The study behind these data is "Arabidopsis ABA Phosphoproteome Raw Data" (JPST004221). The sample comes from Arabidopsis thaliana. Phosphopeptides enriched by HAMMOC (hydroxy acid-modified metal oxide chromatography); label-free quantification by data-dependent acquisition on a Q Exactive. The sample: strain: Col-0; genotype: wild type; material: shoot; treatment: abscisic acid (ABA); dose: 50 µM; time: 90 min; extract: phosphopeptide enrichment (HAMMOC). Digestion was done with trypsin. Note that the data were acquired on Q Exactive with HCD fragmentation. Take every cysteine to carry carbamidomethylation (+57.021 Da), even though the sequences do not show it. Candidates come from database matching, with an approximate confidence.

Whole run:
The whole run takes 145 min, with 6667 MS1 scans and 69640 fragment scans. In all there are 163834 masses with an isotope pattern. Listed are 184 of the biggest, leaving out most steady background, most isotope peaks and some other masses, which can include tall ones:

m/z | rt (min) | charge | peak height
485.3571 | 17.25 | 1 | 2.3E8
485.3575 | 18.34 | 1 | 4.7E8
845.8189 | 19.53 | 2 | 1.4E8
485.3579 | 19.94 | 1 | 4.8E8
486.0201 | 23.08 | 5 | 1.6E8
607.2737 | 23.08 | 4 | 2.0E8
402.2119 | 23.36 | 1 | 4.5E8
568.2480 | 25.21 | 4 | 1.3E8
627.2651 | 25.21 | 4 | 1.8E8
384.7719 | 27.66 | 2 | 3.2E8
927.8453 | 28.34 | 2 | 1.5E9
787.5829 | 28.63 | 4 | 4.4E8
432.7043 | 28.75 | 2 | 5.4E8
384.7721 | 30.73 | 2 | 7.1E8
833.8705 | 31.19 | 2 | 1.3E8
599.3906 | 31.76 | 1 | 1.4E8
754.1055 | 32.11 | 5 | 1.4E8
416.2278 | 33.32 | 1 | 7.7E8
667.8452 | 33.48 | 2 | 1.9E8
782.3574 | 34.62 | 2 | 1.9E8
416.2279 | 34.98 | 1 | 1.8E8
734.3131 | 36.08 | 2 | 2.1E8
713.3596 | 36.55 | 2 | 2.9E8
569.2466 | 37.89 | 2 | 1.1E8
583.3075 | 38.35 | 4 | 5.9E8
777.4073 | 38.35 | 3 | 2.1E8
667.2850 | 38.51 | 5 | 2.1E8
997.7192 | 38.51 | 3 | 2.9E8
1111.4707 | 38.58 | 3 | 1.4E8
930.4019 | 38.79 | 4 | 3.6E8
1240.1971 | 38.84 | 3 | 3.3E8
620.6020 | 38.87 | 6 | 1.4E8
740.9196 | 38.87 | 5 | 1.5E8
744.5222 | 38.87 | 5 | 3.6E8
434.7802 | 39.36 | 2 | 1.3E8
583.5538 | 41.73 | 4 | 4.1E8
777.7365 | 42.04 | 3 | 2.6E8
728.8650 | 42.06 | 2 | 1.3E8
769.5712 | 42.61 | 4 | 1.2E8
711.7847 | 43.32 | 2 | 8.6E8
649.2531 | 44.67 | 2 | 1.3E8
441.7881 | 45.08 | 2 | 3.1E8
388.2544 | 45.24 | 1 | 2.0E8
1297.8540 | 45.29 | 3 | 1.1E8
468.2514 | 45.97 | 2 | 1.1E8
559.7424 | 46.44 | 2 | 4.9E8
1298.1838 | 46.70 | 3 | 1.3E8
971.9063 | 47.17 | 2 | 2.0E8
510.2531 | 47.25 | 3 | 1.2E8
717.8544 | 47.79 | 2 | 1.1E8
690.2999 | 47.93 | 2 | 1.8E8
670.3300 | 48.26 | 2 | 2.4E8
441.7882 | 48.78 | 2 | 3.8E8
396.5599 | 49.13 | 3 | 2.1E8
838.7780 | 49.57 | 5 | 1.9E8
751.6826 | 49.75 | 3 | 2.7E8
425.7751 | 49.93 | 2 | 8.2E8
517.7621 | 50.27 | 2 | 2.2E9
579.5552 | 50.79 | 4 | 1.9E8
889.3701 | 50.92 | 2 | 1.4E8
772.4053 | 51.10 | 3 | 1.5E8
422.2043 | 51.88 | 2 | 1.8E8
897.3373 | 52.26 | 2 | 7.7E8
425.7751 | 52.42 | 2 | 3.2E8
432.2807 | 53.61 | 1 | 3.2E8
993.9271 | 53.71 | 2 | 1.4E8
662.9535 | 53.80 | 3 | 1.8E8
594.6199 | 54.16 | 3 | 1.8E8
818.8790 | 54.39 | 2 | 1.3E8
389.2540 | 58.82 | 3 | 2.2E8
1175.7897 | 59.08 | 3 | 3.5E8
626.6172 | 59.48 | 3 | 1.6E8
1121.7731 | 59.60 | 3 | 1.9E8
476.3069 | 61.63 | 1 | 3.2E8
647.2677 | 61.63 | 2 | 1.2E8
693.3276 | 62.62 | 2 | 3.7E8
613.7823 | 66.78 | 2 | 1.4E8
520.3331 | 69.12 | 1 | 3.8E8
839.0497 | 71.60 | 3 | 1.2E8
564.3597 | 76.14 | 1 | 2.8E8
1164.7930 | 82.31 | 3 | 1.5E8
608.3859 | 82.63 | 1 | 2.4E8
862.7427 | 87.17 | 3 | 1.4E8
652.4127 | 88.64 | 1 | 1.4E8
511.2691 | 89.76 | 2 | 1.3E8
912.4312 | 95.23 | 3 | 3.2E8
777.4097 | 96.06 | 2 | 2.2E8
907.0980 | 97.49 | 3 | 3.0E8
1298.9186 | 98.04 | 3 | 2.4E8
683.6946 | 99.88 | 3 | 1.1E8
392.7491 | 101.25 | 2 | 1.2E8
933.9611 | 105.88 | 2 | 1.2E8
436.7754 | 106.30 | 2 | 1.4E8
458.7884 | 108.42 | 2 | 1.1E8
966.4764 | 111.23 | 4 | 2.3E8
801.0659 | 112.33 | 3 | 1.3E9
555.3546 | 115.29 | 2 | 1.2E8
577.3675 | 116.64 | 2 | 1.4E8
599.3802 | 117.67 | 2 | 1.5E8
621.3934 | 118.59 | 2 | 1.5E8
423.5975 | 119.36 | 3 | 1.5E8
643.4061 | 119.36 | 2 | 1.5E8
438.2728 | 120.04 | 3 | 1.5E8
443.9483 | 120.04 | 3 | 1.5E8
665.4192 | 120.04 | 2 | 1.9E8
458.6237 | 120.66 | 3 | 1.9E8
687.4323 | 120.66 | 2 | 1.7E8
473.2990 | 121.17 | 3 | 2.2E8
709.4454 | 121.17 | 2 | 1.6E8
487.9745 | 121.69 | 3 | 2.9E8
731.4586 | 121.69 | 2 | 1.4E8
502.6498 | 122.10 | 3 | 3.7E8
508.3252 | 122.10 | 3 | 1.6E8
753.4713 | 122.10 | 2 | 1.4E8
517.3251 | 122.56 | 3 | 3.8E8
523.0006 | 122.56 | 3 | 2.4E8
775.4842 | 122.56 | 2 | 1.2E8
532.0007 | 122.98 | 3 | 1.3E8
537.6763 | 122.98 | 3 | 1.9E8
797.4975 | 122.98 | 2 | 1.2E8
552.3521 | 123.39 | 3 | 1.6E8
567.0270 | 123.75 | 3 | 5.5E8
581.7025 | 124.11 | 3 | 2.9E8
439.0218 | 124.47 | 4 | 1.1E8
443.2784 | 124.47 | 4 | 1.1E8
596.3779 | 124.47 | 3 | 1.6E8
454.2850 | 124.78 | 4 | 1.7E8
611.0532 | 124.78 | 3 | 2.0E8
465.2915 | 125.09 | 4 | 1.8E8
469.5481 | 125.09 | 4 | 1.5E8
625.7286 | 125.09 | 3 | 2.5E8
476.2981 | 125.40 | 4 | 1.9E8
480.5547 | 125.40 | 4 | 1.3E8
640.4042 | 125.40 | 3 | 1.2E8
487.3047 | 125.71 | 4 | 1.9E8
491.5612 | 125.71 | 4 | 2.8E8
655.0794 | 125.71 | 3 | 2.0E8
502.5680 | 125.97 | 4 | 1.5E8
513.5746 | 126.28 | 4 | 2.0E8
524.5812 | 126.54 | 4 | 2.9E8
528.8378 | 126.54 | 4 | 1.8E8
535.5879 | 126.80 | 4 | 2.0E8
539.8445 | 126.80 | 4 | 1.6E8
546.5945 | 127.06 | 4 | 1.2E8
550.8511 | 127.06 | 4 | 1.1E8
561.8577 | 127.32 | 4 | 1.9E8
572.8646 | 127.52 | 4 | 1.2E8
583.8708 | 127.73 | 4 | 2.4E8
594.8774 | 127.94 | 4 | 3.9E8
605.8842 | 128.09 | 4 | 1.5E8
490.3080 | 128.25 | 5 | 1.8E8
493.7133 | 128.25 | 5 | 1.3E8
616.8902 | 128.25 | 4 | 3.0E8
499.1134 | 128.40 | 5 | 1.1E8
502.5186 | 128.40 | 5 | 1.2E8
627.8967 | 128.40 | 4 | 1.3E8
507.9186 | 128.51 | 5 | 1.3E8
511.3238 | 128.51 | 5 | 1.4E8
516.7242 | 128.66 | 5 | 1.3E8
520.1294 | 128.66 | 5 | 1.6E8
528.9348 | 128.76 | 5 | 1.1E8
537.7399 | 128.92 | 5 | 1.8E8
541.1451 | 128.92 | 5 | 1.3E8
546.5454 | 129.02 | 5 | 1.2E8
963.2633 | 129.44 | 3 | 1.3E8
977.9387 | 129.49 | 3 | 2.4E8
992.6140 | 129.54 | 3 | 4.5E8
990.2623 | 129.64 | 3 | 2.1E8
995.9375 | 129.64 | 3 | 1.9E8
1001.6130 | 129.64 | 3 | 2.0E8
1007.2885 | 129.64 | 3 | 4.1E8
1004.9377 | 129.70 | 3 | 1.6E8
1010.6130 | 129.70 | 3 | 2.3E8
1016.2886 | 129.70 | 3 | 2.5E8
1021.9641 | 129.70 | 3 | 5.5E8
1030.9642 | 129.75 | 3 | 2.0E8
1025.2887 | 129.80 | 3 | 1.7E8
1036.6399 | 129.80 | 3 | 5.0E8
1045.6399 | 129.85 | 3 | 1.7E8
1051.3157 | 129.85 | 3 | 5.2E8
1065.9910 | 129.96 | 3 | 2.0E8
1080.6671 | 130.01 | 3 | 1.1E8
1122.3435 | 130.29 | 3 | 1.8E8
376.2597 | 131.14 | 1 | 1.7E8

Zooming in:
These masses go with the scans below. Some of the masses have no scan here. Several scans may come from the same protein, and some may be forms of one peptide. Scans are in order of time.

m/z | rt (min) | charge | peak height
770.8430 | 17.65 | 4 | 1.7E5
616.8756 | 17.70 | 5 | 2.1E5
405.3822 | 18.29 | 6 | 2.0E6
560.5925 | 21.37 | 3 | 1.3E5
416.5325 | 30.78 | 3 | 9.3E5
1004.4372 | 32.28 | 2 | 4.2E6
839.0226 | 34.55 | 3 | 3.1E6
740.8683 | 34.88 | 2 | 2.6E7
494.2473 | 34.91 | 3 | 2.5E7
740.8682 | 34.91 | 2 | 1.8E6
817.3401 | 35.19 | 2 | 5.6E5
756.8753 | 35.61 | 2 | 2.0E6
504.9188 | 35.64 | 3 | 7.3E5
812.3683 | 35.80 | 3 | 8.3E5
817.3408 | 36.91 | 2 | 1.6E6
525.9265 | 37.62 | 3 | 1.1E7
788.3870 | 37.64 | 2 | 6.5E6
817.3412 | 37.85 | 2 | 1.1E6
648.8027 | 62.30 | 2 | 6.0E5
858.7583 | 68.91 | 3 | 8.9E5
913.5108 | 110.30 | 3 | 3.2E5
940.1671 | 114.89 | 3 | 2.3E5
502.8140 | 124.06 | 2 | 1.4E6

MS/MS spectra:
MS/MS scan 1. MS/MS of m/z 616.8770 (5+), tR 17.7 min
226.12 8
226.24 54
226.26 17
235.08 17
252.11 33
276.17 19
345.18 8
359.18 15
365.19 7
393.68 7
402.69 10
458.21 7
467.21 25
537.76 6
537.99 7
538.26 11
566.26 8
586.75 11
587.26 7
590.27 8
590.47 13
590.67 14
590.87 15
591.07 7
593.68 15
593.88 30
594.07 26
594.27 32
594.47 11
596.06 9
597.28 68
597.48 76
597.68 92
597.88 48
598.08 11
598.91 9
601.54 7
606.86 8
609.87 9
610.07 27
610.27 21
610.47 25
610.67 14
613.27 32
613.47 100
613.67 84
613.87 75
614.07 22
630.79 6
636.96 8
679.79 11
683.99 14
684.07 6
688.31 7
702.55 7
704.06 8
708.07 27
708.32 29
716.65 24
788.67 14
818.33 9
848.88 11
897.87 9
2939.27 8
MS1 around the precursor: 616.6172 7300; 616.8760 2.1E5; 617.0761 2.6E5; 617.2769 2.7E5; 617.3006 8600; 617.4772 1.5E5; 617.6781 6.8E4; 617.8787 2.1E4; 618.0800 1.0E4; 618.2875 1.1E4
Call: NHITNHSEPQKPSHDADKKGGS[Phospho]DDETR (0.80) / NHITNHSEPQKPSHDADKKGGSDDET[Phospho]R (0.10)
The doubt is over which residue is modified.
Labelled peaks (first sequence):
- 235.08: b2-NH3
- 252.11: b2
- 276.17: y2
- 359.18: b6^2
- 365.19: b3
- 393.68: b7-H2O^2
- 402.69: b7^2
- 458.21: b8-H2O^2
- 467.21: b8^2
- 537.76: y10-H3PO4^2
- 586.75: y10^2
- 597.28: precursor-H3PO4^5
- 597.48: precursor-H3PO4^5 isotope
- 597.68: precursor-H3PO4^5 2nd isotope
- 597.88: precursor-H3PO4^5 3rd isotope
- 598.91: y16^3
- 613.27: precursor-H2O^5
- 613.47: precursor-NH3^5
- 613.67: precursor-NH3^5 isotope
- 613.87: precursor-NH3^5 2nd isotope
- 614.07: precursor-NH3^5 3rd isotope
- 630.79: y12-H3PO4^2
- 636.96: b17^3
- 679.79: y12^2
- 688.31: y13-H3PO4^2
- 716.65: y19^3
- 788.67: y21^3
- 818.33: y8-H3PO4
- 848.88: y16-H3PO4^2
- 897.87: y16^2

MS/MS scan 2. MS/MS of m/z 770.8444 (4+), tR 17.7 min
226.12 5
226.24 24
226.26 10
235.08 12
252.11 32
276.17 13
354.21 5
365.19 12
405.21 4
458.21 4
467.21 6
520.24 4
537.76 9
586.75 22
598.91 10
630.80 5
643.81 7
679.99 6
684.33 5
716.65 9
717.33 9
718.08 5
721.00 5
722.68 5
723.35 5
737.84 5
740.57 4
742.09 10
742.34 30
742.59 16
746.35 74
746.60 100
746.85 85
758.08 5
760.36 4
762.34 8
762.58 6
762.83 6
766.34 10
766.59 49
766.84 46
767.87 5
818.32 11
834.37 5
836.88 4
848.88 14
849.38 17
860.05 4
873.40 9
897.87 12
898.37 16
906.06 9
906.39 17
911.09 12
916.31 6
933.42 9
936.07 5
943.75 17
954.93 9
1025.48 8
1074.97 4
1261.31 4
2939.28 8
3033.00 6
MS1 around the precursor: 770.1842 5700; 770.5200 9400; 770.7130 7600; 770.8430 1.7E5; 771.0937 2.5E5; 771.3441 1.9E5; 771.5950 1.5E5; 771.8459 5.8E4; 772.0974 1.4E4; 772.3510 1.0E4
Call: NHITNHSEPQKPSHDADKKGGS[Phospho]DDETR (0.90)
Labelled peaks:
- 226.12: PQ internal
- 235.08: b2-NH3
- 252.11: b2
- 276.17: y2
- 354.21: PQK internal
- 365.19: b3
- 405.21: y3
- 458.21: b8-H2O^2
- 467.21: b8^2
- 520.24: y4
- 537.76: y10-H3PO4^2
- 586.75: y10^2
- 598.91: y16^3
- 630.80: y12-H3PO4^2
- 643.81: b11^2
- 716.65: y19^3
- 746.35: precursor-H3PO4^4
- 746.60: precursor-H3PO4^4 isotope
- 746.85: precursor-H3PO4^4 2nd isotope
- 766.34: precursor-H2O^4
- 766.59: precursor-NH3^4
- 766.84: precursor-NH3^4 isotope
- 818.32: y8-H3PO4
- 834.37: y22^3
- 848.88: y16-H3PO4^2
- 849.38: y16-H3PO4^2 isotope
- 897.87: y16^2
- 898.37: y16^2 isotope
- 906.06: y24^3
- 906.39: y24^3 isotope
- 916.31: y8
- 933.42: b8
- 943.75: y25^3
- 954.93: b17^2
- 1025.48: y19-H3PO4^2

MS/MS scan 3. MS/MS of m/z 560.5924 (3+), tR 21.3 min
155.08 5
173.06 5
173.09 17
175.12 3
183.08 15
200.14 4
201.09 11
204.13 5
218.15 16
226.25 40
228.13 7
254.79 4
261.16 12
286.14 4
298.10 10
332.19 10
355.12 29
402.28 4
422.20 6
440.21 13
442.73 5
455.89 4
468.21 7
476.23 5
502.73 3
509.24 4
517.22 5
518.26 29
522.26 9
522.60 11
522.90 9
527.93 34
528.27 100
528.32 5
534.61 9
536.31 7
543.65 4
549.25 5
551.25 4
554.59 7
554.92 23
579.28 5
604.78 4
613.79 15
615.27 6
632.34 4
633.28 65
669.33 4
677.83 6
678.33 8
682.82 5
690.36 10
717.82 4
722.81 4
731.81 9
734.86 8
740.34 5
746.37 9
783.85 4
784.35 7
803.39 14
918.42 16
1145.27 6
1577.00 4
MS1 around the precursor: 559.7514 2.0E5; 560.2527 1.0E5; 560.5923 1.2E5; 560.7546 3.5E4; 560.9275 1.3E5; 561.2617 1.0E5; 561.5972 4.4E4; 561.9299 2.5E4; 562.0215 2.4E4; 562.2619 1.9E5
Call: INKS[Phospho]GSEGHTLEEAK (0.90) / INKSGS[Phospho]EGHTLEEAK (0.05)
The doubt is over which residue is modified.
Labelled peaks (first sequence):
- 200.14: a2
- 218.15: y2
- 228.13: b2
- 442.73: y8^2
- 476.23: y4
- 522.90: y14^3
- 527.93: precursor-H3PO4^3
- 554.59: precursor-H2O^3
- 554.92: precursor-NH3^3
- 579.28: y11^2
- 613.79: y12-H3PO4^2
- 677.83: y13-H3PO4^2
- 678.33: y13-H3PO4^2 isotope
- 682.82: b13-H3PO4^2
- 690.36: y6
- 717.82: y13-H2O^2
- 722.81: b13-H2O^2
- 731.81: b13^2
- 734.86: y14-H3PO4^2
- 783.85: y14^2
- 784.35: y14^2 isotope

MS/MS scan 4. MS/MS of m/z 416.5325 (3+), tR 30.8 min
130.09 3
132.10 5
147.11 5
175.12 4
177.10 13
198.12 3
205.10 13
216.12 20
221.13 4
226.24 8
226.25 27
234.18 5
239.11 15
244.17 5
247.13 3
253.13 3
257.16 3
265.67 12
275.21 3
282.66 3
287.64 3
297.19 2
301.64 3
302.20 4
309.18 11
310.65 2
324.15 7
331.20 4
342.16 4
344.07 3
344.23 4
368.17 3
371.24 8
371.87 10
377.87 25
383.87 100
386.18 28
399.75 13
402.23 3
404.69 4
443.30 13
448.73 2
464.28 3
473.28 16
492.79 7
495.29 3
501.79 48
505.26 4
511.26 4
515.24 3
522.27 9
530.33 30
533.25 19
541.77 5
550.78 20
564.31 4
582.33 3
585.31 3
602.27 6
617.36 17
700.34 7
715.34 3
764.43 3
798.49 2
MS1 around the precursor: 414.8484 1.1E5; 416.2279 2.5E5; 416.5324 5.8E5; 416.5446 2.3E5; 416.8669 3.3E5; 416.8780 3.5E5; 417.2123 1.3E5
Call: HTFFSSVS[Phospho]KK (0.85) / HTFFSS[Phospho]VSKK (0.15)
The doubt is over which residue is modified.
Labelled peaks (first sequence):
- 130.09: y1-NH3
- 147.11: y1
- 239.11: b2
- 265.67: y5-H3PO4^2
- 275.21: y2
- 301.64: b5-H2O^2
- 309.18: y6-H3PO4^2
- 310.65: b5^2
- 344.23: y3-H3PO4
- 368.17: b3-H2O
- 383.87: precursor-H3PO4^3
- 386.18: b3
- 443.30: y4-H3PO4
- 505.26: a4
- 515.24: b4-H2O
- 530.33: y5-H3PO4
- 533.25: b4
- 602.27: b5-H2O
- 617.36: y6-H3PO4
- 715.34: y6
- 764.43: y7-H3PO4

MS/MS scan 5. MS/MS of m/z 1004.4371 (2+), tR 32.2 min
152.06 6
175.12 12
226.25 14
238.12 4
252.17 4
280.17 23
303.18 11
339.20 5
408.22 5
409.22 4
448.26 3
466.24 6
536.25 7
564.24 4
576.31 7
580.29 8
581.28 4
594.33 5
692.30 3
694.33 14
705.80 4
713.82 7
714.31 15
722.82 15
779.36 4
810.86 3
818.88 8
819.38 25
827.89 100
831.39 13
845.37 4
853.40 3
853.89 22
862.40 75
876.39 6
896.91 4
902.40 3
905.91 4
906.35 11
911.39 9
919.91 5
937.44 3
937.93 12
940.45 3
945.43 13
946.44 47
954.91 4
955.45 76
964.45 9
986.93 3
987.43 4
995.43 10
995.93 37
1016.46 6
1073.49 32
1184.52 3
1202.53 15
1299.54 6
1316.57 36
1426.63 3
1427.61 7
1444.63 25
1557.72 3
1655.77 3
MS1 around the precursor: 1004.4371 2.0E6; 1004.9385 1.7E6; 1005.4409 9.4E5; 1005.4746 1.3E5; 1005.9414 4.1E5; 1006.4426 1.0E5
Call: VSS[Phospho]PLQNEGANHNNYGAR (0.99)
Labelled peaks:
- 175.12: y1
- 303.18: y3
- 339.20: PLQ internal
- 466.24: y4
- 536.25: a5
- 564.24: b5
- 580.29: y5
- 594.33: b6-H3PO4
- 692.30: b6
- 694.33: y6
- 705.80: b13-H2O^2
- 713.82: y13-H2O^2
- 714.31: y13-NH3^2
- 722.82: y13^2
- 779.36: y14^2
- 818.88: y15-H2O^2
- 819.38: y15-NH3^2
- 827.89: y15^2
- 831.39: y7
- 862.40: y16-H3PO4^2
- 905.91: y17-H3PO4^2
- 911.39: y16^2
- 945.43: y8
- 954.91: y17^2
- 955.45: precursor-H3PO4^2
- 995.43: precursor-H2O^2
- 995.93: precursor-NH3^2
- 1016.46: y9
- 1073.49: y10
- 1184.52: y11-H2O
- 1202.53: y11
- 1299.54: y12-NH3
- 1316.57: y12
- 1426.63: y13-H2O
- 1427.61: y13-NH3
- 1444.63: y13
- 1557.72: y14

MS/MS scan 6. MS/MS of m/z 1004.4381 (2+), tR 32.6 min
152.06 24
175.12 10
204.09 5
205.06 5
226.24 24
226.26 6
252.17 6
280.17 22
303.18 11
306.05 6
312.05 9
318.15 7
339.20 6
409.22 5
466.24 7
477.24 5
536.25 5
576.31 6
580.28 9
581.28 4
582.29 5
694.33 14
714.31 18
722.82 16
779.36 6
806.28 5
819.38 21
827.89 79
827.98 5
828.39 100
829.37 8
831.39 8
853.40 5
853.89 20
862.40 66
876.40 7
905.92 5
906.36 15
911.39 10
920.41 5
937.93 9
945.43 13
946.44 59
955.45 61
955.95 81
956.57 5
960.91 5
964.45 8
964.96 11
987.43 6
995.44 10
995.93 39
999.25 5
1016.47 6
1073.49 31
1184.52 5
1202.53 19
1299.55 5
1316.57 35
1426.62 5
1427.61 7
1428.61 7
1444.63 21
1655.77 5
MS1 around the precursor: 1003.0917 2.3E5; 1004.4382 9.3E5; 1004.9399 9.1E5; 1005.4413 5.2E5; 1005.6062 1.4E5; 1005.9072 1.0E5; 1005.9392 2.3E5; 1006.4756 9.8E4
The same precursor as scan 5 and at about the same time. Shared peaks include that scan's y10, y11, y12, y13, y13^2, y14^2, y15^2 and y16^2.
Call: VSS[Phospho]PLQNEGANHNNYGAR (0.98)
Labelled peaks:
- 175.12: y1
- 303.18: y3
- 339.20: PLQ internal
- 466.24: y4
- 580.28: y5
- 582.29: PLQNE internal
- 694.33: y6
- 714.31: y13-NH3^2
- 722.82: y13^2
- 779.36: y14^2
- 819.38: y15-NH3^2
- 827.89: y15^2
- 828.39: y15^2 isotope
- 831.39: y7
- 862.40: y16-H3PO4^2
- 905.92: y17-H3PO4^2
- 911.39: y16^2
- 945.43: y8
- 955.45: precursor-H3PO4^2
- 955.95: precursor-H3PO4^2 isotope
- 995.44: precursor-H2O^2
- 995.93: precursor-NH3^2
- 1016.47: y9
- 1073.49: y10
- 1184.52: y11-H2O
- 1202.53: y11
- 1299.55: y12-NH3
- 1316.57: y12
- 1426.62: y13-H2O
- 1427.61: y13-NH3
- 1428.61: y13-NH3 isotope
- 1444.63: y13

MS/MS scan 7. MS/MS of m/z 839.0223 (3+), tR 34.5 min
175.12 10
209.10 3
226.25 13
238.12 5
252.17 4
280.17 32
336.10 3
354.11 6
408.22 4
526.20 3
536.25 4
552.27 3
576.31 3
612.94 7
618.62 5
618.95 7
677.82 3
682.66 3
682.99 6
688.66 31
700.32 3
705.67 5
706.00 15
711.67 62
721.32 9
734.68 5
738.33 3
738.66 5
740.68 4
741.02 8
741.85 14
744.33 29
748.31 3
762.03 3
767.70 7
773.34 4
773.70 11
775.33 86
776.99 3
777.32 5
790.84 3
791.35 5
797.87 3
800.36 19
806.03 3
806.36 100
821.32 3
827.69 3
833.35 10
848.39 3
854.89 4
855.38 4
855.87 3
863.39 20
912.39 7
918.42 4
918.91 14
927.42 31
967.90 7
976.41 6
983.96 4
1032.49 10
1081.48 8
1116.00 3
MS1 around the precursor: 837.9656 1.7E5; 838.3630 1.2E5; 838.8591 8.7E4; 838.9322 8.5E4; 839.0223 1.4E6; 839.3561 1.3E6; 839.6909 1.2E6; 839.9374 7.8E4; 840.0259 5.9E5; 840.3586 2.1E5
Compared with scan 6, this peptide measures about 507.18 Da heavier. The peaks in common include that scan's y1. Shifted by that mass, divided by the ion's charge: scan 6's y13^2 to 976.41 (y17^2 here), y15^2 to 1081.48 (y19^2 here).
Call: VSS[Phospho]PLQNEGANHNNYGARPSS[Phospho]R (0.50) / VSS[Phospho]PLQNEGANHNNYGARPS[Phospho]SR (0.30) / another sequence or form (0.20)
The doubt is over which residue is modified.
Labelled peaks (first sequence):
- 175.12: y1
- 336.10: b3-H2O
- 354.11: b3
- 526.20: y4
- 552.27: y10-H3PO4^2
- 677.82: y12-H3PO4^2
- 721.32: y19^3
- 741.85: y14-H3PO4^2
- 776.99: y20^3
- 777.32: y20^3 isotope
- 790.84: y14^2
- 806.36: precursor-H3PO4^3
- 833.35: precursor-NH3^3
- 863.39: y16-H3PO4^2
- 912.39: y16^2
- 927.42: y17-H3PO4^2
- 967.90: y17-NH3^2
- 976.41: y17^2
- 983.96: y18-H3PO4^2
- 1032.49: y19-H3PO4^2
- 1081.48: y19^2
- 1116.00: y20-H3PO4^2

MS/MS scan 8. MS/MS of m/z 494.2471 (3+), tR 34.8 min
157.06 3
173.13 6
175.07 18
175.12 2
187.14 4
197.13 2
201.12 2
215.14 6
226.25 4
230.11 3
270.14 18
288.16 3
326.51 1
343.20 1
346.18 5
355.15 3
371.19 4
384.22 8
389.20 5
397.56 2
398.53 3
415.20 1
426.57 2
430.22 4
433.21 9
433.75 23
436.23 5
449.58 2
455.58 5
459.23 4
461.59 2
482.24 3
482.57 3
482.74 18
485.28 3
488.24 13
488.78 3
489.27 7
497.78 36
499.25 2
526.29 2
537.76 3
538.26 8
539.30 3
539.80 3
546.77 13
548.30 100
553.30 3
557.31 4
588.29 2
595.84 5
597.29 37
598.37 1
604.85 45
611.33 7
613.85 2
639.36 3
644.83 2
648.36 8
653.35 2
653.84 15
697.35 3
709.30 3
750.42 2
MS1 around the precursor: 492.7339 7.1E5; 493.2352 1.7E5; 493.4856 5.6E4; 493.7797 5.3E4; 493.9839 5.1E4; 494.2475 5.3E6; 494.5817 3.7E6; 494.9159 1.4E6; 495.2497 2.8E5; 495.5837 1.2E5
Call: SSLTQVRPVS[Phospho]GGGR (0.99)
Labelled peaks:
- 157.06: b2-H2O
- 173.13: SL-CO internal
- 175.07: b2
- 175.12: y1
- 187.14: LT-CO internal
- 197.13: PV internal
- 201.12: SL internal
- 215.14: LT internal
- 230.11: TQ internal
- 270.14: b3-H2O
- 288.16: b3
- 343.20: LTQ internal
- 346.18: y4
- 355.15: y7^2
- 371.19: b4-H2O
- 384.22: y8-H3PO4^2
- 389.20: b4
- 398.53: y11^3
- 415.20: y5-H3PO4
- 433.21: y8^2
- 433.75: y9-H3PO4^2
- 436.23: y12^3
- 461.59: precursor-H3PO4^3
- 482.74: y9^2
- 485.28: TQVR internal
- 488.24: precursor-H2O^3
- 497.78: y10-H3PO4^2
- 499.25: b5-H2O
- 537.76: y10-H2O^2
- 538.26: y10-NH3^2
- 546.77: y10^2
- 548.30: y11-H3PO4^2
- 597.29: y11^2
- 604.85: y12-H3PO4^2
- 611.33: y7-H3PO4
- 644.83: y12-H2O^2
- 648.36: y13-H3PO4^2
- 653.84: y12^2
- 697.35: y13^2
- 709.30: y7

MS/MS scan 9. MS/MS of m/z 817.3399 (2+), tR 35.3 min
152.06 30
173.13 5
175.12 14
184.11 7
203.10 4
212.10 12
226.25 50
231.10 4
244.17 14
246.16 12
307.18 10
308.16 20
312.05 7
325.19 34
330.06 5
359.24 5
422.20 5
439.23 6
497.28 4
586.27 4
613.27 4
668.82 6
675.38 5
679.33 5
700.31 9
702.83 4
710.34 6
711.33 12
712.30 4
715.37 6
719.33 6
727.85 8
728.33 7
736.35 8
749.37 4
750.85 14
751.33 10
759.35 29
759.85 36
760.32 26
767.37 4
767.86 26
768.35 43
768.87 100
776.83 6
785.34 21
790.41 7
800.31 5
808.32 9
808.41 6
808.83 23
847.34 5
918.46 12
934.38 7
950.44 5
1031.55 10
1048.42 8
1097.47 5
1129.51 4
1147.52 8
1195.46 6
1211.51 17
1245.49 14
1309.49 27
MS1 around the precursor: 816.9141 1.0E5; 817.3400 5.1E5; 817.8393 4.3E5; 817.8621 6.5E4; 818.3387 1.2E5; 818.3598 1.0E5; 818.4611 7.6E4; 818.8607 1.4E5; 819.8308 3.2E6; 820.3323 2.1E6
Call: NPINM[Oxidation]NSM[Oxidation]SSS[Phospho]LAR (0.50) / NPINM[Oxidation]NSM[Oxidation]SS[Phospho]SLAR (0.45)
The doubt is over which residue is modified.
Labelled peaks (first sequence):
- 175.12: y1
- 184.11: a2
- 212.10: b2
- 246.16: y2
- 307.18: b3-H2O
- 308.16: b3-NH3
- 325.19: b3
- 359.24: y3
- 422.20: b4-NH3
- 439.23: b4
- 586.27: b5
- 613.27: y5
- 700.31: b6
- 711.33: y13-H3PO4^2
- 749.37: y7-H3PO4
- 760.32: y13^2
- 768.35: precursor-H3PO4^2
- 785.34: precursor-CH4SO^2
- 808.83: precursor-NH3^2
- 847.34: y7
- 934.38: b8
- 950.44: y9-H3PO4
- 1048.42: y9
- 1097.47: y10-H3PO4
- 1195.46: y10
- 1211.51: y11-H3PO4
- 1245.49: y11-CH4SO
- 1309.49: y11

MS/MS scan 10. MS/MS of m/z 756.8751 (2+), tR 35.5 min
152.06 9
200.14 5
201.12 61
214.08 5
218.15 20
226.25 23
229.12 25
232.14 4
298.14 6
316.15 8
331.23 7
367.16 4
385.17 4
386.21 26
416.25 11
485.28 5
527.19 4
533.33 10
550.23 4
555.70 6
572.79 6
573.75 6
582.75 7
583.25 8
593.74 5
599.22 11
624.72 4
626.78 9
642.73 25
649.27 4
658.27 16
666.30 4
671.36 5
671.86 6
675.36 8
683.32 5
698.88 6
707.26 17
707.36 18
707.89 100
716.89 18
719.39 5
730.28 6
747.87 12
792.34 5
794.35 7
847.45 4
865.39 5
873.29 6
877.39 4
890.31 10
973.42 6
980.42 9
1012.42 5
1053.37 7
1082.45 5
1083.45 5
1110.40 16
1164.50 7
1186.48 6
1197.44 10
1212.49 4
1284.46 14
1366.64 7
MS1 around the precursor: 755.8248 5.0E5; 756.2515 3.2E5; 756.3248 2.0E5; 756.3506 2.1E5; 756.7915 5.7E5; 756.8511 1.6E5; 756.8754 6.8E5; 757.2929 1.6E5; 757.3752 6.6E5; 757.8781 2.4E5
Call: TRS[Phospho]QLQADTTLAK (0.60) / T[Phospho]RSQLQADTTLAK (0.40)
The doubt is over which residue is modified.
Labelled peaks (first sequence):
- 200.14: y2-H2O
- 201.12: y2-NH3
- 218.15: y2
- 331.23: y3
- 533.33: y5
- 582.75: b10-H2O^2
- 583.25: b10-NH3^2
- 649.27: b5-NH3
- 666.30: b5
- 707.89: precursor-H3PO4^2
- 719.39: y7
- 747.87: precursor-H2O^2
- 794.35: b6
- 847.45: y8
- 865.39: b7
- 980.42: b8
- 1164.50: b10-H2O
- 1366.64: b12

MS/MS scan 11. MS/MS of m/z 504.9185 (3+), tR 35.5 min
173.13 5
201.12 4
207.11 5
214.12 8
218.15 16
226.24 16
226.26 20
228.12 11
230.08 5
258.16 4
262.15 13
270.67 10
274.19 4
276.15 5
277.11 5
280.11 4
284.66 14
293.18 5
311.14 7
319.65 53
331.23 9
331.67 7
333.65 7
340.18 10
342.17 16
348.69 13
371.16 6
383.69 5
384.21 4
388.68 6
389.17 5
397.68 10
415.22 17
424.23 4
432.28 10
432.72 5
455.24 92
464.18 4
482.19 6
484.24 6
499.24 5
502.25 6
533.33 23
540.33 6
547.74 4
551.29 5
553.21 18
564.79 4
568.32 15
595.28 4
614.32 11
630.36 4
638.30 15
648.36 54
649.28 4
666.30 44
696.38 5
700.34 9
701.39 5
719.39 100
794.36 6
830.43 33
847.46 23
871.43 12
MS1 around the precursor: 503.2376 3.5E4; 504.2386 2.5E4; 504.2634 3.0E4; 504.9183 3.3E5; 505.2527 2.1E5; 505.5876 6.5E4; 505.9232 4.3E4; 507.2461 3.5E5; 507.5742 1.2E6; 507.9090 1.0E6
Call: TRS[Phospho]QLQADTTLAK (0.95)
Labelled peaks:
- 201.12: y2-NH3
- 218.15: y2
- 228.12: b4-H3PO4^2
- 258.16: b2
- 277.11: b4^2
- 284.66: b5-H3PO4^2
- 331.23: y3
- 333.65: b5^2
- 348.69: b6-H3PO4^2
- 384.21: b7-H3PO4^2
- 388.68: b6-H2O^2
- 389.17: b6-NH3^2
- 397.68: b6^2
- 415.22: y8-H2O^2
- 424.23: y8^2
- 432.28: y4
- 455.24: b4-H3PO4
- 499.24: precursor-NH3^3
- 533.33: y5
- 553.21: b4
- 568.32: b5-H3PO4
- 638.30: a5
- 648.36: y6
- 666.30: b5
- 696.38: b6-H3PO4
- 701.39: y7-H2O
- 719.39: y7
- 794.36: b6
- 830.43: y8-NH3
- 847.46: y8

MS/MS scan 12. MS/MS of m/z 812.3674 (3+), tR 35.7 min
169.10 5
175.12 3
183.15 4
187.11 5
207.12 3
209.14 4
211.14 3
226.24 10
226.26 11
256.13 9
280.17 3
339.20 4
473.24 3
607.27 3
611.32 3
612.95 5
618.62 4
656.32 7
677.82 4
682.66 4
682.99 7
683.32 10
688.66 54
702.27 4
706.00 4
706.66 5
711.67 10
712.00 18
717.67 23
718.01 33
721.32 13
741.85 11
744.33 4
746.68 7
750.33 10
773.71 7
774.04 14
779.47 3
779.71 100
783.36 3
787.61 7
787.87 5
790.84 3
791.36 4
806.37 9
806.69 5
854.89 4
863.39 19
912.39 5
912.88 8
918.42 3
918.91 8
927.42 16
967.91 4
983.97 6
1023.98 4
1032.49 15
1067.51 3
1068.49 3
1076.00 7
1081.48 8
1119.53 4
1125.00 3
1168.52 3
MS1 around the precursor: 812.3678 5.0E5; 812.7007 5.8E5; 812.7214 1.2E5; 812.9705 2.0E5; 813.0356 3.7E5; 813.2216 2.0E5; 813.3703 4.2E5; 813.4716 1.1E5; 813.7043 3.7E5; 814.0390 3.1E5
Call: VSSPLQNEGANHNNYGARPS[Phospho]SR (0.45) / VSSPLQNEGANHNNYGARPSS[Phospho]R (0.45)
The doubt is over which residue is modified.
Labelled peaks (first sequence):
- 169.10: b2-H2O
- 175.12: y1
- 183.15: PL-CO internal
- 187.11: b2
- 211.14: PL internal
- 256.13: b3-H2O
- 339.20: PLQ internal
- 677.82: y12-H3PO4^2
- 721.32: y19^3
- 741.85: y14-H3PO4^2
- 750.33: y20^3
- 779.71: precursor-H3PO4^3
- 790.84: y14^2
- 806.37: precursor-H2O^3
- 806.69: precursor-NH3^3
- 863.39: y16-H3PO4^2
- 912.39: y16^2
- 927.42: y17-H3PO4^2
- 967.91: y17-NH3^2
- 983.97: y18-H3PO4^2
- 1032.49: y19-H3PO4^2
- 1076.00: y20-H3PO4^2
- 1081.48: y19^2
- 1119.53: y21-H3PO4^2
- 1125.00: y20^2
- 1168.52: y21^2

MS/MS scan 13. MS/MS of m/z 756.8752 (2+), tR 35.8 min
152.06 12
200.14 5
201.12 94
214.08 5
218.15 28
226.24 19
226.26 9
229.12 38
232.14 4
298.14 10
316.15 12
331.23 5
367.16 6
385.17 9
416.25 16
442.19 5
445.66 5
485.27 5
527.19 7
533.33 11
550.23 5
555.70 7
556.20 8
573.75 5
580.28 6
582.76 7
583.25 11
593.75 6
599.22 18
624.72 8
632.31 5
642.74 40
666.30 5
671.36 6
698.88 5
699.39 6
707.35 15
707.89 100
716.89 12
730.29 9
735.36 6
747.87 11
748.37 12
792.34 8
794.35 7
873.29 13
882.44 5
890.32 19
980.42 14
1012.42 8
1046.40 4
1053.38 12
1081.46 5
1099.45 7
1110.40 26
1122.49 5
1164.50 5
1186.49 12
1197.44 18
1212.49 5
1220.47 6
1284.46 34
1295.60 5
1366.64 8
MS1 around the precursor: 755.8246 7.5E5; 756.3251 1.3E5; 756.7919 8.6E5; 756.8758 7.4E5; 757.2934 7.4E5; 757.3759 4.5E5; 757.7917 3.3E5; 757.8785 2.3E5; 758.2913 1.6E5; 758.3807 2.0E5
The same neutral mass as scan 11, in a different charge state and at about the same time. Recurring here: scan 11's b5, b6, y2, y3 and y5.
Call: TRS[Phospho]QLQADTTLAK (0.65) / T[Phospho]RSQLQADTTLAK (0.35)
The doubt is over which residue is modified.
Labelled peaks (first sequence):
- 200.14: y2-H2O
- 201.12: y2-NH3
- 218.15: y2
- 331.23: y3
- 533.33: y5
- 582.76: b10-H2O^2
- 583.25: b10-NH3^2
- 666.30: b5
- 707.89: precursor-H3PO4^2
- 747.87: precursor-H2O^2
- 748.37: precursor-H2O^2 isotope
- 794.35: b6
- 882.44: b8-H3PO4
- 980.42: b8
- 1081.46: b9
- 1164.50: b10-H2O
- 1295.60: b11
- 1366.64: b12

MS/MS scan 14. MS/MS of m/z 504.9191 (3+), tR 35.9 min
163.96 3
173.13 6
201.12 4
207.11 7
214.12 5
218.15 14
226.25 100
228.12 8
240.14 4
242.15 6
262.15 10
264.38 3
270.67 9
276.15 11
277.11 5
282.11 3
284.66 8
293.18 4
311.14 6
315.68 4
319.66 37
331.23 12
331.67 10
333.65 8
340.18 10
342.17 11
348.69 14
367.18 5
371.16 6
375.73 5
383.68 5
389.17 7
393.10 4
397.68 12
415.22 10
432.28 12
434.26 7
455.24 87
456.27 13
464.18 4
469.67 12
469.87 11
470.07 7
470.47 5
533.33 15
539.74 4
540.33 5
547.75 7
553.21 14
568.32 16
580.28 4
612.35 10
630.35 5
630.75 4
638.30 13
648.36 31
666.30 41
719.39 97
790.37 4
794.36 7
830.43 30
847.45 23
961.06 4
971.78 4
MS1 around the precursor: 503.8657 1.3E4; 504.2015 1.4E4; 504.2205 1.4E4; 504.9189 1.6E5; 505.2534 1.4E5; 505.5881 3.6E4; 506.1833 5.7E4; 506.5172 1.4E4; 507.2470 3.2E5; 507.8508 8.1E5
Same precursor as scan 11 and at about the same time. Recurring here: that scan's b6^2, y2, y3, y4, y5, y6, y7 and y8.
Call: TRS[Phospho]QLQADTTLAK (0.80) / T[Phospho]RSQLQADTTLAK (0.20)
The doubt is over which residue is modified.
Labelled peaks (first sequence):
- 201.12: y2-NH3
- 218.15: y2
- 228.12: b4-H3PO4^2
- 242.15: QL internal
- 277.11: b4^2
- 284.66: b5-H3PO4^2
- 315.68: y6-H2O^2
- 331.23: y3
- 333.65: b5^2
- 348.69: b6-H3PO4^2
- 389.17: b6-NH3^2
- 397.68: b6^2
- 415.22: y8-H2O^2
- 432.28: y4
- 455.24: b4-H3PO4
- 533.33: y5
- 553.21: b4
- 568.32: b5-H3PO4
- 630.35: y6-H2O
- 638.30: a5
- 648.36: y6
- 666.30: b5
- 719.39: y7
- 794.36: b6
- 830.43: y8-NH3
- 847.45: y8

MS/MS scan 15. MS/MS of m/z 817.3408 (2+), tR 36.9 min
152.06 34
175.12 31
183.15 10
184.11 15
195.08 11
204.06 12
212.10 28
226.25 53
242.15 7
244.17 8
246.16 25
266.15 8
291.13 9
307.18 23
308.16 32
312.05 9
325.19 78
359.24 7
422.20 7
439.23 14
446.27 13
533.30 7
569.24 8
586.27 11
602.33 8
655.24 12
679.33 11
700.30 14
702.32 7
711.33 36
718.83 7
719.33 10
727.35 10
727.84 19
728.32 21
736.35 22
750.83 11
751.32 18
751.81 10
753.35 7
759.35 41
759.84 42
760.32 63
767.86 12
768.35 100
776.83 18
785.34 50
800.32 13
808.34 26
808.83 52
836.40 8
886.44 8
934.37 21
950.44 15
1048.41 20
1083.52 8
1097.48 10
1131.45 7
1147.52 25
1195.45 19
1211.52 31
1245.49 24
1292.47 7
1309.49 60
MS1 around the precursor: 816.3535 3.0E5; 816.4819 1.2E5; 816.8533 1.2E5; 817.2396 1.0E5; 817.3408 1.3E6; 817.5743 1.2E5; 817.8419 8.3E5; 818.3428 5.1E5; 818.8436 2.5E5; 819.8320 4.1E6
Call: NPINM[Oxidation]NSM[Oxidation]S[Phospho]SSLAR (0.90) / NPINM[Oxidation]NSM[Oxidation]SS[Phospho]SLAR (0.05)
The doubt is over which residue is modified.
Labelled peaks (first sequence):
- 175.12: y1
- 184.11: a2
- 195.08: b2-NH3
- 212.10: b2
- 246.16: y2
- 307.18: b3-H2O
- 308.16: b3-NH3
- 325.19: b3
- 359.24: y3
- 422.20: b4-NH3
- 439.23: b4
- 446.27: y4
- 533.30: y5
- 569.24: b5-NH3
- 586.27: b5
- 602.33: y6-H3PO4
- 655.24: y11^2
- 700.30: b6
- 711.33: y13-H3PO4^2
- 728.32: y13-CH4SO^2
- 751.81: y13-NH3^2
- 760.32: y13^2
- 768.35: precursor-H3PO4^2
- 785.34: precursor-CH4SO^2
- 808.34: precursor-H2O^2
- 808.83: precursor-NH3^2
- 836.40: y8-H3PO4
- 934.37: b8
- 950.44: y9-H3PO4
- 1048.41: y9
- 1097.48: y10-H3PO4
- 1131.45: y10-CH4SO
- 1195.45: y10
- 1211.52: y11-H3PO4
- 1245.49: y11-CH4SO
- 1292.47: y11-NH3
- 1309.49: y11

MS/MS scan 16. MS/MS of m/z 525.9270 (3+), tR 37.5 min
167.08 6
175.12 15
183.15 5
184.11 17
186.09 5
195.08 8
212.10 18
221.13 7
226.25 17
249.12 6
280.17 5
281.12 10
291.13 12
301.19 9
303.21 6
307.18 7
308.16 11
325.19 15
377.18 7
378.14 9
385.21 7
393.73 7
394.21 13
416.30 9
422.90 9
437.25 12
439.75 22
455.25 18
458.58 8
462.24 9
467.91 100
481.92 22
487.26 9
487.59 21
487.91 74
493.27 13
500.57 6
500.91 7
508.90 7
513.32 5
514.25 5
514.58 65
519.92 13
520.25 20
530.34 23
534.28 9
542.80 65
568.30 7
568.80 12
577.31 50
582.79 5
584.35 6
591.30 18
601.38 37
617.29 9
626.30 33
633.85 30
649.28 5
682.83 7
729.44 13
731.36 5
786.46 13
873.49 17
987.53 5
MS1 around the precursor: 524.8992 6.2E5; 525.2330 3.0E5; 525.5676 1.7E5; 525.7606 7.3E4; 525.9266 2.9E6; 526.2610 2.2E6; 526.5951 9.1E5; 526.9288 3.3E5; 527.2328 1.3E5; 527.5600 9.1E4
Call: NPLS[Phospho]PNSGQANLKR (0.99)
Labelled peaks:
- 175.12: y1
- 184.11: a2
- 186.09: GQ internal
- 195.08: b2-NH3
- 212.10: b2
- 301.19: y5^2
- 303.21: y2
- 307.18: b3-H2O
- 308.16: b3-NH3
- 325.19: b3
- 378.14: PLS[Phospho] internal
- 393.73: y7^2
- 394.21: b4-H3PO4
- 416.30: y3
- 437.25: y8^2
- 487.91: y13^3
- 493.27: precursor-H3PO4^3
- 513.32: y4-NH3
- 519.92: precursor-H2O^3
- 520.25: precursor-NH3^3
- 530.34: y4
- 534.28: y10-NH3^2
- 542.80: y10^2
- 577.31: y11-H3PO4^2
- 584.35: y5-NH3
- 601.38: y5
- 617.29: y11-H2O^2
- 626.30: y11^2
- 633.85: y12-H3PO4^2
- 682.83: y12^2
- 729.44: y6
- 731.36: y13^2
- 786.46: y7
- 873.49: y8
- 987.53: y9

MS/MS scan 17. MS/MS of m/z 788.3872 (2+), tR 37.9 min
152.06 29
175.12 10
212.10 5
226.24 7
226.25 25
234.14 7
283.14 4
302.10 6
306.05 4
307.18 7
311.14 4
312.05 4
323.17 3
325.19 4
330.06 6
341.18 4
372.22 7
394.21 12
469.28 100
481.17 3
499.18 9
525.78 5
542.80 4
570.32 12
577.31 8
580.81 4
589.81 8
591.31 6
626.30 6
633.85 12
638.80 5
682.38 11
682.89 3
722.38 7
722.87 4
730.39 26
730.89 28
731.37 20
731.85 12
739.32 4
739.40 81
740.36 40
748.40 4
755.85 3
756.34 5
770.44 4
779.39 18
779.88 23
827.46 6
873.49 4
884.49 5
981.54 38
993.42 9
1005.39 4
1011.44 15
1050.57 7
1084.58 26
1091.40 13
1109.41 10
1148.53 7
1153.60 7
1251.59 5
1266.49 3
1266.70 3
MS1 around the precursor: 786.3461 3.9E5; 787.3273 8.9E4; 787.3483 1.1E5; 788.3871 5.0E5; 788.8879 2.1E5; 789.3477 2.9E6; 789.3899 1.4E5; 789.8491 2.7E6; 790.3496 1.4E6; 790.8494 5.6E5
Same neutral mass as scan 16, at another charge and at about the same time. Recurring here: that scan's b2, b3, y1, y8, y10^2, y11^2 and y13^2.
Call: NPLS[Phospho]PNSGQANLKR (0.90)
Labelled peaks:
- 175.12: y1
- 212.10: b2
- 307.18: b3-H2O
- 325.19: b3
- 394.21: b4-H3PO4
- 542.80: y10^2
- 577.31: y11-H3PO4^2
- 626.30: y11^2
- 633.85: y12-H3PO4^2
- 682.38: y13-H3PO4^2
- 731.37: y13^2
- 739.40: precursor-H3PO4^2
- 779.39: precursor-H2O^2
- 779.88: precursor-NH3^2
- 873.49: y8
- 1084.58: y10
- 1153.60: y11-H3PO4
- 1251.59: y11
- 1266.70: y12-H3PO4

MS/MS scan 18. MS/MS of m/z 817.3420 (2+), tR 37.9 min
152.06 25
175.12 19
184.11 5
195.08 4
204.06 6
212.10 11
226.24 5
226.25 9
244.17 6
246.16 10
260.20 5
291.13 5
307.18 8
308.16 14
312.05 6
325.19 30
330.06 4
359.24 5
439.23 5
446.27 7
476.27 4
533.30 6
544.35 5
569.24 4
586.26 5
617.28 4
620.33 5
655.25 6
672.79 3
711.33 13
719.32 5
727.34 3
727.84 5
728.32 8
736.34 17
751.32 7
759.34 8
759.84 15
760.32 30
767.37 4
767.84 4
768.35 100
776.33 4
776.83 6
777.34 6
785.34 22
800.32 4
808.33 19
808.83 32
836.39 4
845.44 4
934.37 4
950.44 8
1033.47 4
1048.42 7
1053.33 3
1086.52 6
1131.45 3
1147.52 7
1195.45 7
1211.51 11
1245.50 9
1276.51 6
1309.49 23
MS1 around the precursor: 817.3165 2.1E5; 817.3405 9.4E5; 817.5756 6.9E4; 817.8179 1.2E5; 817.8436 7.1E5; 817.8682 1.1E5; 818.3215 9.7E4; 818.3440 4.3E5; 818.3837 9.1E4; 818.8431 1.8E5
Same precursor as scan 15. A modification may sit on another residue here, which would move the fragments between the two sites. The peaks in common include that scan's y3, y4, y5, y9, y10, y11, y11^2 and y13^2.
Call: NPINM[Oxidation]NS[Phospho]M[Oxidation]SSSLAR (0.98)
Labelled peaks:
- 175.12: y1
- 184.11: a2
- 195.08: b2-NH3
- 212.10: b2
- 246.16: y2
- 307.18: b3-H2O
- 308.16: b3-NH3
- 325.19: b3
- 359.24: y3
- 439.23: b4
- 446.27: y4
- 533.30: y5
- 569.24: b5-NH3
- 586.26: b5
- 620.33: y6
- 655.25: y11^2
- 711.33: y13-H3PO4^2
- 728.32: y13-CH4SO^2
- 760.32: y13^2
- 767.37: y7
- 768.35: precursor-H3PO4^2
- 785.34: precursor-CH4SO^2
- 808.33: precursor-H2O^2
- 808.83: precursor-NH3^2
- 836.39: y8-H3PO4
- 934.37: y8
- 950.44: y9-H3PO4
- 1048.42: y9
- 1131.45: y10-CH4SO
- 1195.45: y10
- 1211.51: y11-H3PO4
- 1245.50: y11-CH4SO
- 1309.49: y11

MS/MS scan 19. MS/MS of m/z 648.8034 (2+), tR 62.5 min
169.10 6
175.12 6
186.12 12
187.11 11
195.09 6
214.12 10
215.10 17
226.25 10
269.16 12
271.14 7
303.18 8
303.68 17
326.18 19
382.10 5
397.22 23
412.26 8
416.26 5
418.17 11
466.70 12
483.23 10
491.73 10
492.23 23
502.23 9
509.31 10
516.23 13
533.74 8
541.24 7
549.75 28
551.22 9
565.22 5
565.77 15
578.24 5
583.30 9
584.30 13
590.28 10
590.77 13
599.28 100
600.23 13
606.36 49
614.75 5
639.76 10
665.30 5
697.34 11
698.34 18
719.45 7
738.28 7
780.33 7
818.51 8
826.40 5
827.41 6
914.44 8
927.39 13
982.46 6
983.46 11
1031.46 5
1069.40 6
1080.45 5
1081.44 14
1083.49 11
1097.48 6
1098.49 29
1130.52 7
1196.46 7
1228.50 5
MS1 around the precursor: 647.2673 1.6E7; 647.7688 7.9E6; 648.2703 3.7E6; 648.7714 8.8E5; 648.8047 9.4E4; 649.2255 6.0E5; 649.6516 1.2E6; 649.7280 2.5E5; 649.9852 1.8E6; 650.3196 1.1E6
Call: NVGVFN[Deamidated]GGDFNR (0.85) / another sequence or form (0.15)
Labelled peaks:
- 175.12: y1
- 186.12: a2
- 214.12: b2
- 271.14: b3
- 533.74: y10-NH3^2
- 665.30: y6
- 780.33: y7
- 927.39: y8
- 1083.49: y10

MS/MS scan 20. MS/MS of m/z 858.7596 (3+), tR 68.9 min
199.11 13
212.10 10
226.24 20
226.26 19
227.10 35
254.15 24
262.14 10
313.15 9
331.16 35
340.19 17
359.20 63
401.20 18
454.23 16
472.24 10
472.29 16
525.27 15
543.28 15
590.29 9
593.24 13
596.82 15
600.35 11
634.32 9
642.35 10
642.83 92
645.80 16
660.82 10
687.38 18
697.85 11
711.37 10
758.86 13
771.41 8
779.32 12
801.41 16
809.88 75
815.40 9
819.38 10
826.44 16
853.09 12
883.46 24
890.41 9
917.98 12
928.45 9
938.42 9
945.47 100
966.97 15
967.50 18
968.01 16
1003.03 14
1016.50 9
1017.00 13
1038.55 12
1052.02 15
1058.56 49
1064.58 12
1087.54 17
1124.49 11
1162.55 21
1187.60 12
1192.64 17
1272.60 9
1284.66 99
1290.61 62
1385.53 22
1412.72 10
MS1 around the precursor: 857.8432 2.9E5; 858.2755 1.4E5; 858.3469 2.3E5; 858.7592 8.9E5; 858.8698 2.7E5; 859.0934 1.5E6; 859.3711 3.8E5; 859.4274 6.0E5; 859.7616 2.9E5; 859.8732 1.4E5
Call: ASIEAAVS[Phospho]PQKQPELSGNSQLPSR (0.99)
Labelled peaks:
- 199.11: PE-CO internal
- 227.10: PE internal
- 254.15: b3-H2O
- 340.19: PEL internal
- 359.20: y3
- 401.20: b4
- 454.23: b5-H2O
- 472.24: b5
- 472.29: y4
- 525.27: b6-H2O
- 543.28: b6
- 596.82: b12-H3PO4^2
- 600.35: y5
- 634.32: y12-NH3^2
- 642.35: b7
- 642.83: y12^2
- 645.80: b12^2
- 687.38: y6
- 697.85: y13-H2O^2
- 711.37: b8-H3PO4
- 758.86: b14^2
- 801.41: y7
- 815.40: b15^2
- 853.09: precursor-NH3^3
- 883.46: y16^2
- 917.98: y17-H3PO4^2
- 928.45: y9-NH3
- 945.47: y9
- 966.97: y17^2
- 1003.03: y19-H3PO4^2
- 1016.50: y18^2
- 1017.00: y18^2 isotope
- 1038.55: y20-H3PO4^2
- 1052.02: y19^2
- 1058.56: y10
- 1064.58: b11-H3PO4
- 1087.54: y20^2
- 1162.55: b11
- 1187.60: y11
- 1192.64: b12-H3PO4
- 1272.60: b12-H2O
- 1284.66: y12
- 1290.61: b12
- 1412.72: y13

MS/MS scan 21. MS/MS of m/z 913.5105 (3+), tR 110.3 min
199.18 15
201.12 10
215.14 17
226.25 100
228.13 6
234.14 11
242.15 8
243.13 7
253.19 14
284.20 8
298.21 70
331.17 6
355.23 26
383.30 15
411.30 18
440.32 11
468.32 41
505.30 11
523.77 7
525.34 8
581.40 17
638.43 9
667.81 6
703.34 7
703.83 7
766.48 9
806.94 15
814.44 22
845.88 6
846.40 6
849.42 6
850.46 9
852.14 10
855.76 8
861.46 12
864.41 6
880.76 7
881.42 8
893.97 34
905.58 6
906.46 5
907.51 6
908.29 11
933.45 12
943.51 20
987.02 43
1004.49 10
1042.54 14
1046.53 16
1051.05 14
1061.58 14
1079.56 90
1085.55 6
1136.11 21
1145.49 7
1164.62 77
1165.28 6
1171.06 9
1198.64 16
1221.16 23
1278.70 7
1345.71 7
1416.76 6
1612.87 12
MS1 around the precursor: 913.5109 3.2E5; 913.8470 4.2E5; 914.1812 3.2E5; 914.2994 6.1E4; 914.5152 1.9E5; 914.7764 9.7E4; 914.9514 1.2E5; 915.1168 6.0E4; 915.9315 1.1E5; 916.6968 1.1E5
Call: IALIGLGQSVSSPVAFHSLGEAVATVSK (0.99)
Labelled peaks:
- 201.12: SL internal
- 228.13: GLG internal
- 234.14: y2
- 242.15: AVA internal
- 284.20: LIG internal
- 298.21: b3
- 355.23: ALIG internal
- 383.30: a4
- 411.30: b4
- 440.32: a5
- 468.32: b5
- 505.30: y5
- 581.40: b6
- 638.43: b7
- 766.48: b8
- 806.94: y16^2
- 814.44: y25^3
- 850.46: y17^2
- 852.14: y26^3
- 861.46: y9
- 893.97: y18^2
- 907.51: precursor-H2O^3
- 943.51: y19^2
- 987.02: y20^2
- 1042.54: y21-NH3^2
- 1051.05: y21^2
- 1061.58: y11
- 1079.56: y22^2
- 1136.11: y23^2
- 1164.62: y24^2
- 1198.64: y12
- 1221.16: y25^2
- 1345.71: y13
- 1416.76: y14
- 1612.87: y16

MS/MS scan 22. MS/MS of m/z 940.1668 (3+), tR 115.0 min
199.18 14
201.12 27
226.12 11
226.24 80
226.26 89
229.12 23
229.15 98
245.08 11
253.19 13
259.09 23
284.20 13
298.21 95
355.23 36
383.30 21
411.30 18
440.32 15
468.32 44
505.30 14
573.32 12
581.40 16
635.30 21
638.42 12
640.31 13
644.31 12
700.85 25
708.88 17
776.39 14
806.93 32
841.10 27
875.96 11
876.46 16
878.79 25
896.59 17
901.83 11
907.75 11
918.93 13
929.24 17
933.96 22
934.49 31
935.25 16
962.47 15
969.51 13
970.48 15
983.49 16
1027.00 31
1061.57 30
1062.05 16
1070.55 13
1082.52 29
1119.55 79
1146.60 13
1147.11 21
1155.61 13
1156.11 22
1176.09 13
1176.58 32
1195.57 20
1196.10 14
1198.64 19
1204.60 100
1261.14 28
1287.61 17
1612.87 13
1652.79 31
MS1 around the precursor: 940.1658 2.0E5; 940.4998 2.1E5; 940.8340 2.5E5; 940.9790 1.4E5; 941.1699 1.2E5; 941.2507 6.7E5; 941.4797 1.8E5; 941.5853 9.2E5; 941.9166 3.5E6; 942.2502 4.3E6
Against scan 21, the neutral mass is about 79.97 Da heavier. Recurring here: scan 21's b4, b5, b6, b7, y5, y12, y16 and y16^2. Shifted by that mass, divided by the ion's charge: that scan's y18^2 to 933.96, y19^2 to 983.49, y20^2 to 1027.00, y22^2 to 1119.55, y23^2 to 1176.09.
Call: IALIGLGQSVSS[Phospho]PVAFHSLGEAVATVSK (0.65) / IALIGLGQSVS[Phospho]SPVAFHSLGEAVATVSK (0.20)
The doubt is over which residue is modified.
Labelled peaks (first sequence):
- 201.12: SL internal
- 284.20: LIG internal
- 298.21: b3
- 355.23: ALIG internal
- 383.30: a4
- 411.30: b4
- 440.32: a5
- 468.32: b5
- 505.30: y5
- 581.40: b6
- 638.42: b7
- 708.88: y14^2
- 806.93: y16^2
- 841.10: y25^3
- 878.79: y26^3
- 933.96: y18^2
- 934.49: precursor-NH3^3
- 983.49: y19^2
- 1027.00: y20^2
- 1070.55: y22-H3PO4^2
- 1082.52: y21-NH3^2
- 1119.55: y22^2
- 1155.61: y24-H3PO4^2
- 1156.11: y24-H3PO4^2 isotope
- 1176.09: y23^2
- 1198.64: y12
- 1204.60: y24^2
- 1261.14: y25^2
- 1612.87: y16

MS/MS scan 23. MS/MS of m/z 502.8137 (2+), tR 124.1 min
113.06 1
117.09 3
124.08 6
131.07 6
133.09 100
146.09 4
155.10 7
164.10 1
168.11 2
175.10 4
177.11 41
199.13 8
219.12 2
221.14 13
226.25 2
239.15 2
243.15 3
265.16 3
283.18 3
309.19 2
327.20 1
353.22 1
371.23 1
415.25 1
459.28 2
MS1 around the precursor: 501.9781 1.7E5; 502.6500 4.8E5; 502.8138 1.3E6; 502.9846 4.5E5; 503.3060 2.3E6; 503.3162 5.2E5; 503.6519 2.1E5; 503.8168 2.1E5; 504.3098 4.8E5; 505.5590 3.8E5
Call: unknown

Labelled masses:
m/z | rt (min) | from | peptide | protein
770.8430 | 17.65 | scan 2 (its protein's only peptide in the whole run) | NHITNHSEPQKPSHDADKKGGS[Phospho]DDETR | folate gamma-glutamyl hydrolase (A0A7G2E3Y8) (rests on one peptide)
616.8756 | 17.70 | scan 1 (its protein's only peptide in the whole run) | NHITNHSEPQKPSHDADKKGGS[Phospho]DDETR (site uncertain) | folate gamma-glutamyl hydrolase (A0A7G2E3Y8) (rests on one peptide)
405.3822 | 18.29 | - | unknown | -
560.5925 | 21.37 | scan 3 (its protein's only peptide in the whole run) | INKS[Phospho]GSEGHTLEEAK (site uncertain) | KINUA (rests on one peptide)
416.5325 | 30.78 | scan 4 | HTFFSSVS[Phospho]KK (site uncertain) | RPT2
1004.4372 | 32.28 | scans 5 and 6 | VSS[Phospho]PLQNEGANHNNYGAR | Uncharacterized protein (A0A178V8C7)
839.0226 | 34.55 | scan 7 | VSS[Phospho]PLQNEGANHNNYGARPSS[Phospho]R (site uncertain) | Uncharacterized protein (A0A178V8C7)
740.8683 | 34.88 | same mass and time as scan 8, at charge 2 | SSLTQVRPVS[Phospho]GGGR | Uncharacterized protein (A0A178V8C7)
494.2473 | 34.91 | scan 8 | SSLTQVRPVS[Phospho]GGGR | Uncharacterized protein (A0A178V8C7)
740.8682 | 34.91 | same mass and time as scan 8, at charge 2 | SSLTQVRPVS[Phospho]GGGR | Uncharacterized protein (A0A178V8C7)
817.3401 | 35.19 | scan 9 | NPINM[Oxidation]NSM[Oxidation]SSS[Phospho]LAR (site uncertain) | RPT2
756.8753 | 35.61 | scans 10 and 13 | TRS[Phospho]QLQADTTLAK (site uncertain) | RPT2
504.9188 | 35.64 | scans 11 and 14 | TRS[Phospho]QLQADTTLAK | RPT2
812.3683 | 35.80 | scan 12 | VSSPLQNEGANHNNYGARPS[Phospho]SR (site uncertain) | Uncharacterized protein (A0A178V8C7)
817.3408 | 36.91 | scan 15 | NPINM[Oxidation]NSM[Oxidation]S[Phospho]SSLAR (site uncertain) | RPT2
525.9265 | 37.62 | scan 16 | NPLS[Phospho]PNSGQANLKR | Uncharacterized protein (A0A178V8C7)
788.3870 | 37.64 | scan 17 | NPLS[Phospho]PNSGQANLKR | Uncharacterized protein (A0A178V8C7)
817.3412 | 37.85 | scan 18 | NPINM[Oxidation]NS[Phospho]M[Oxidation]SSSLAR | RPT2
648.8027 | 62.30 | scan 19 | NVGVFN[Deamidated]GGDFNR | RPT2
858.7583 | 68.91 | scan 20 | ASIEAAVS[Phospho]PQKQPELSGNSQLPSR | Uncharacterized protein (A0A178V8C7)
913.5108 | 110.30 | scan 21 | IALIGLGQSVSSPVAFHSLGEAVATVSK | LAP1
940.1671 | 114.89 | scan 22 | IALIGLGQSVSS[Phospho]PVAFHSLGEAVATVSK (site uncertain) | LAP1
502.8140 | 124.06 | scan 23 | unknown | -

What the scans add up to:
- Scans 4, 9, 10, 11, 13, 14, 15, 18 and 19: 4 peptides of Root phototropism protein 2 (RPT2, Q682S0). These scans cover residues 7-20, 348-359, 491-503 and 547-556 of its 593 residues.
- Scans 5, 6, 7, 8, 12, 16, 17 and 20: 5 peptides of Uncharacterized protein (AXX17_At3g44550, A0A178V8C7). These scans cover residues 345-358, 365-386, 1316-1339 and 1468-1481 of its 2221 residues.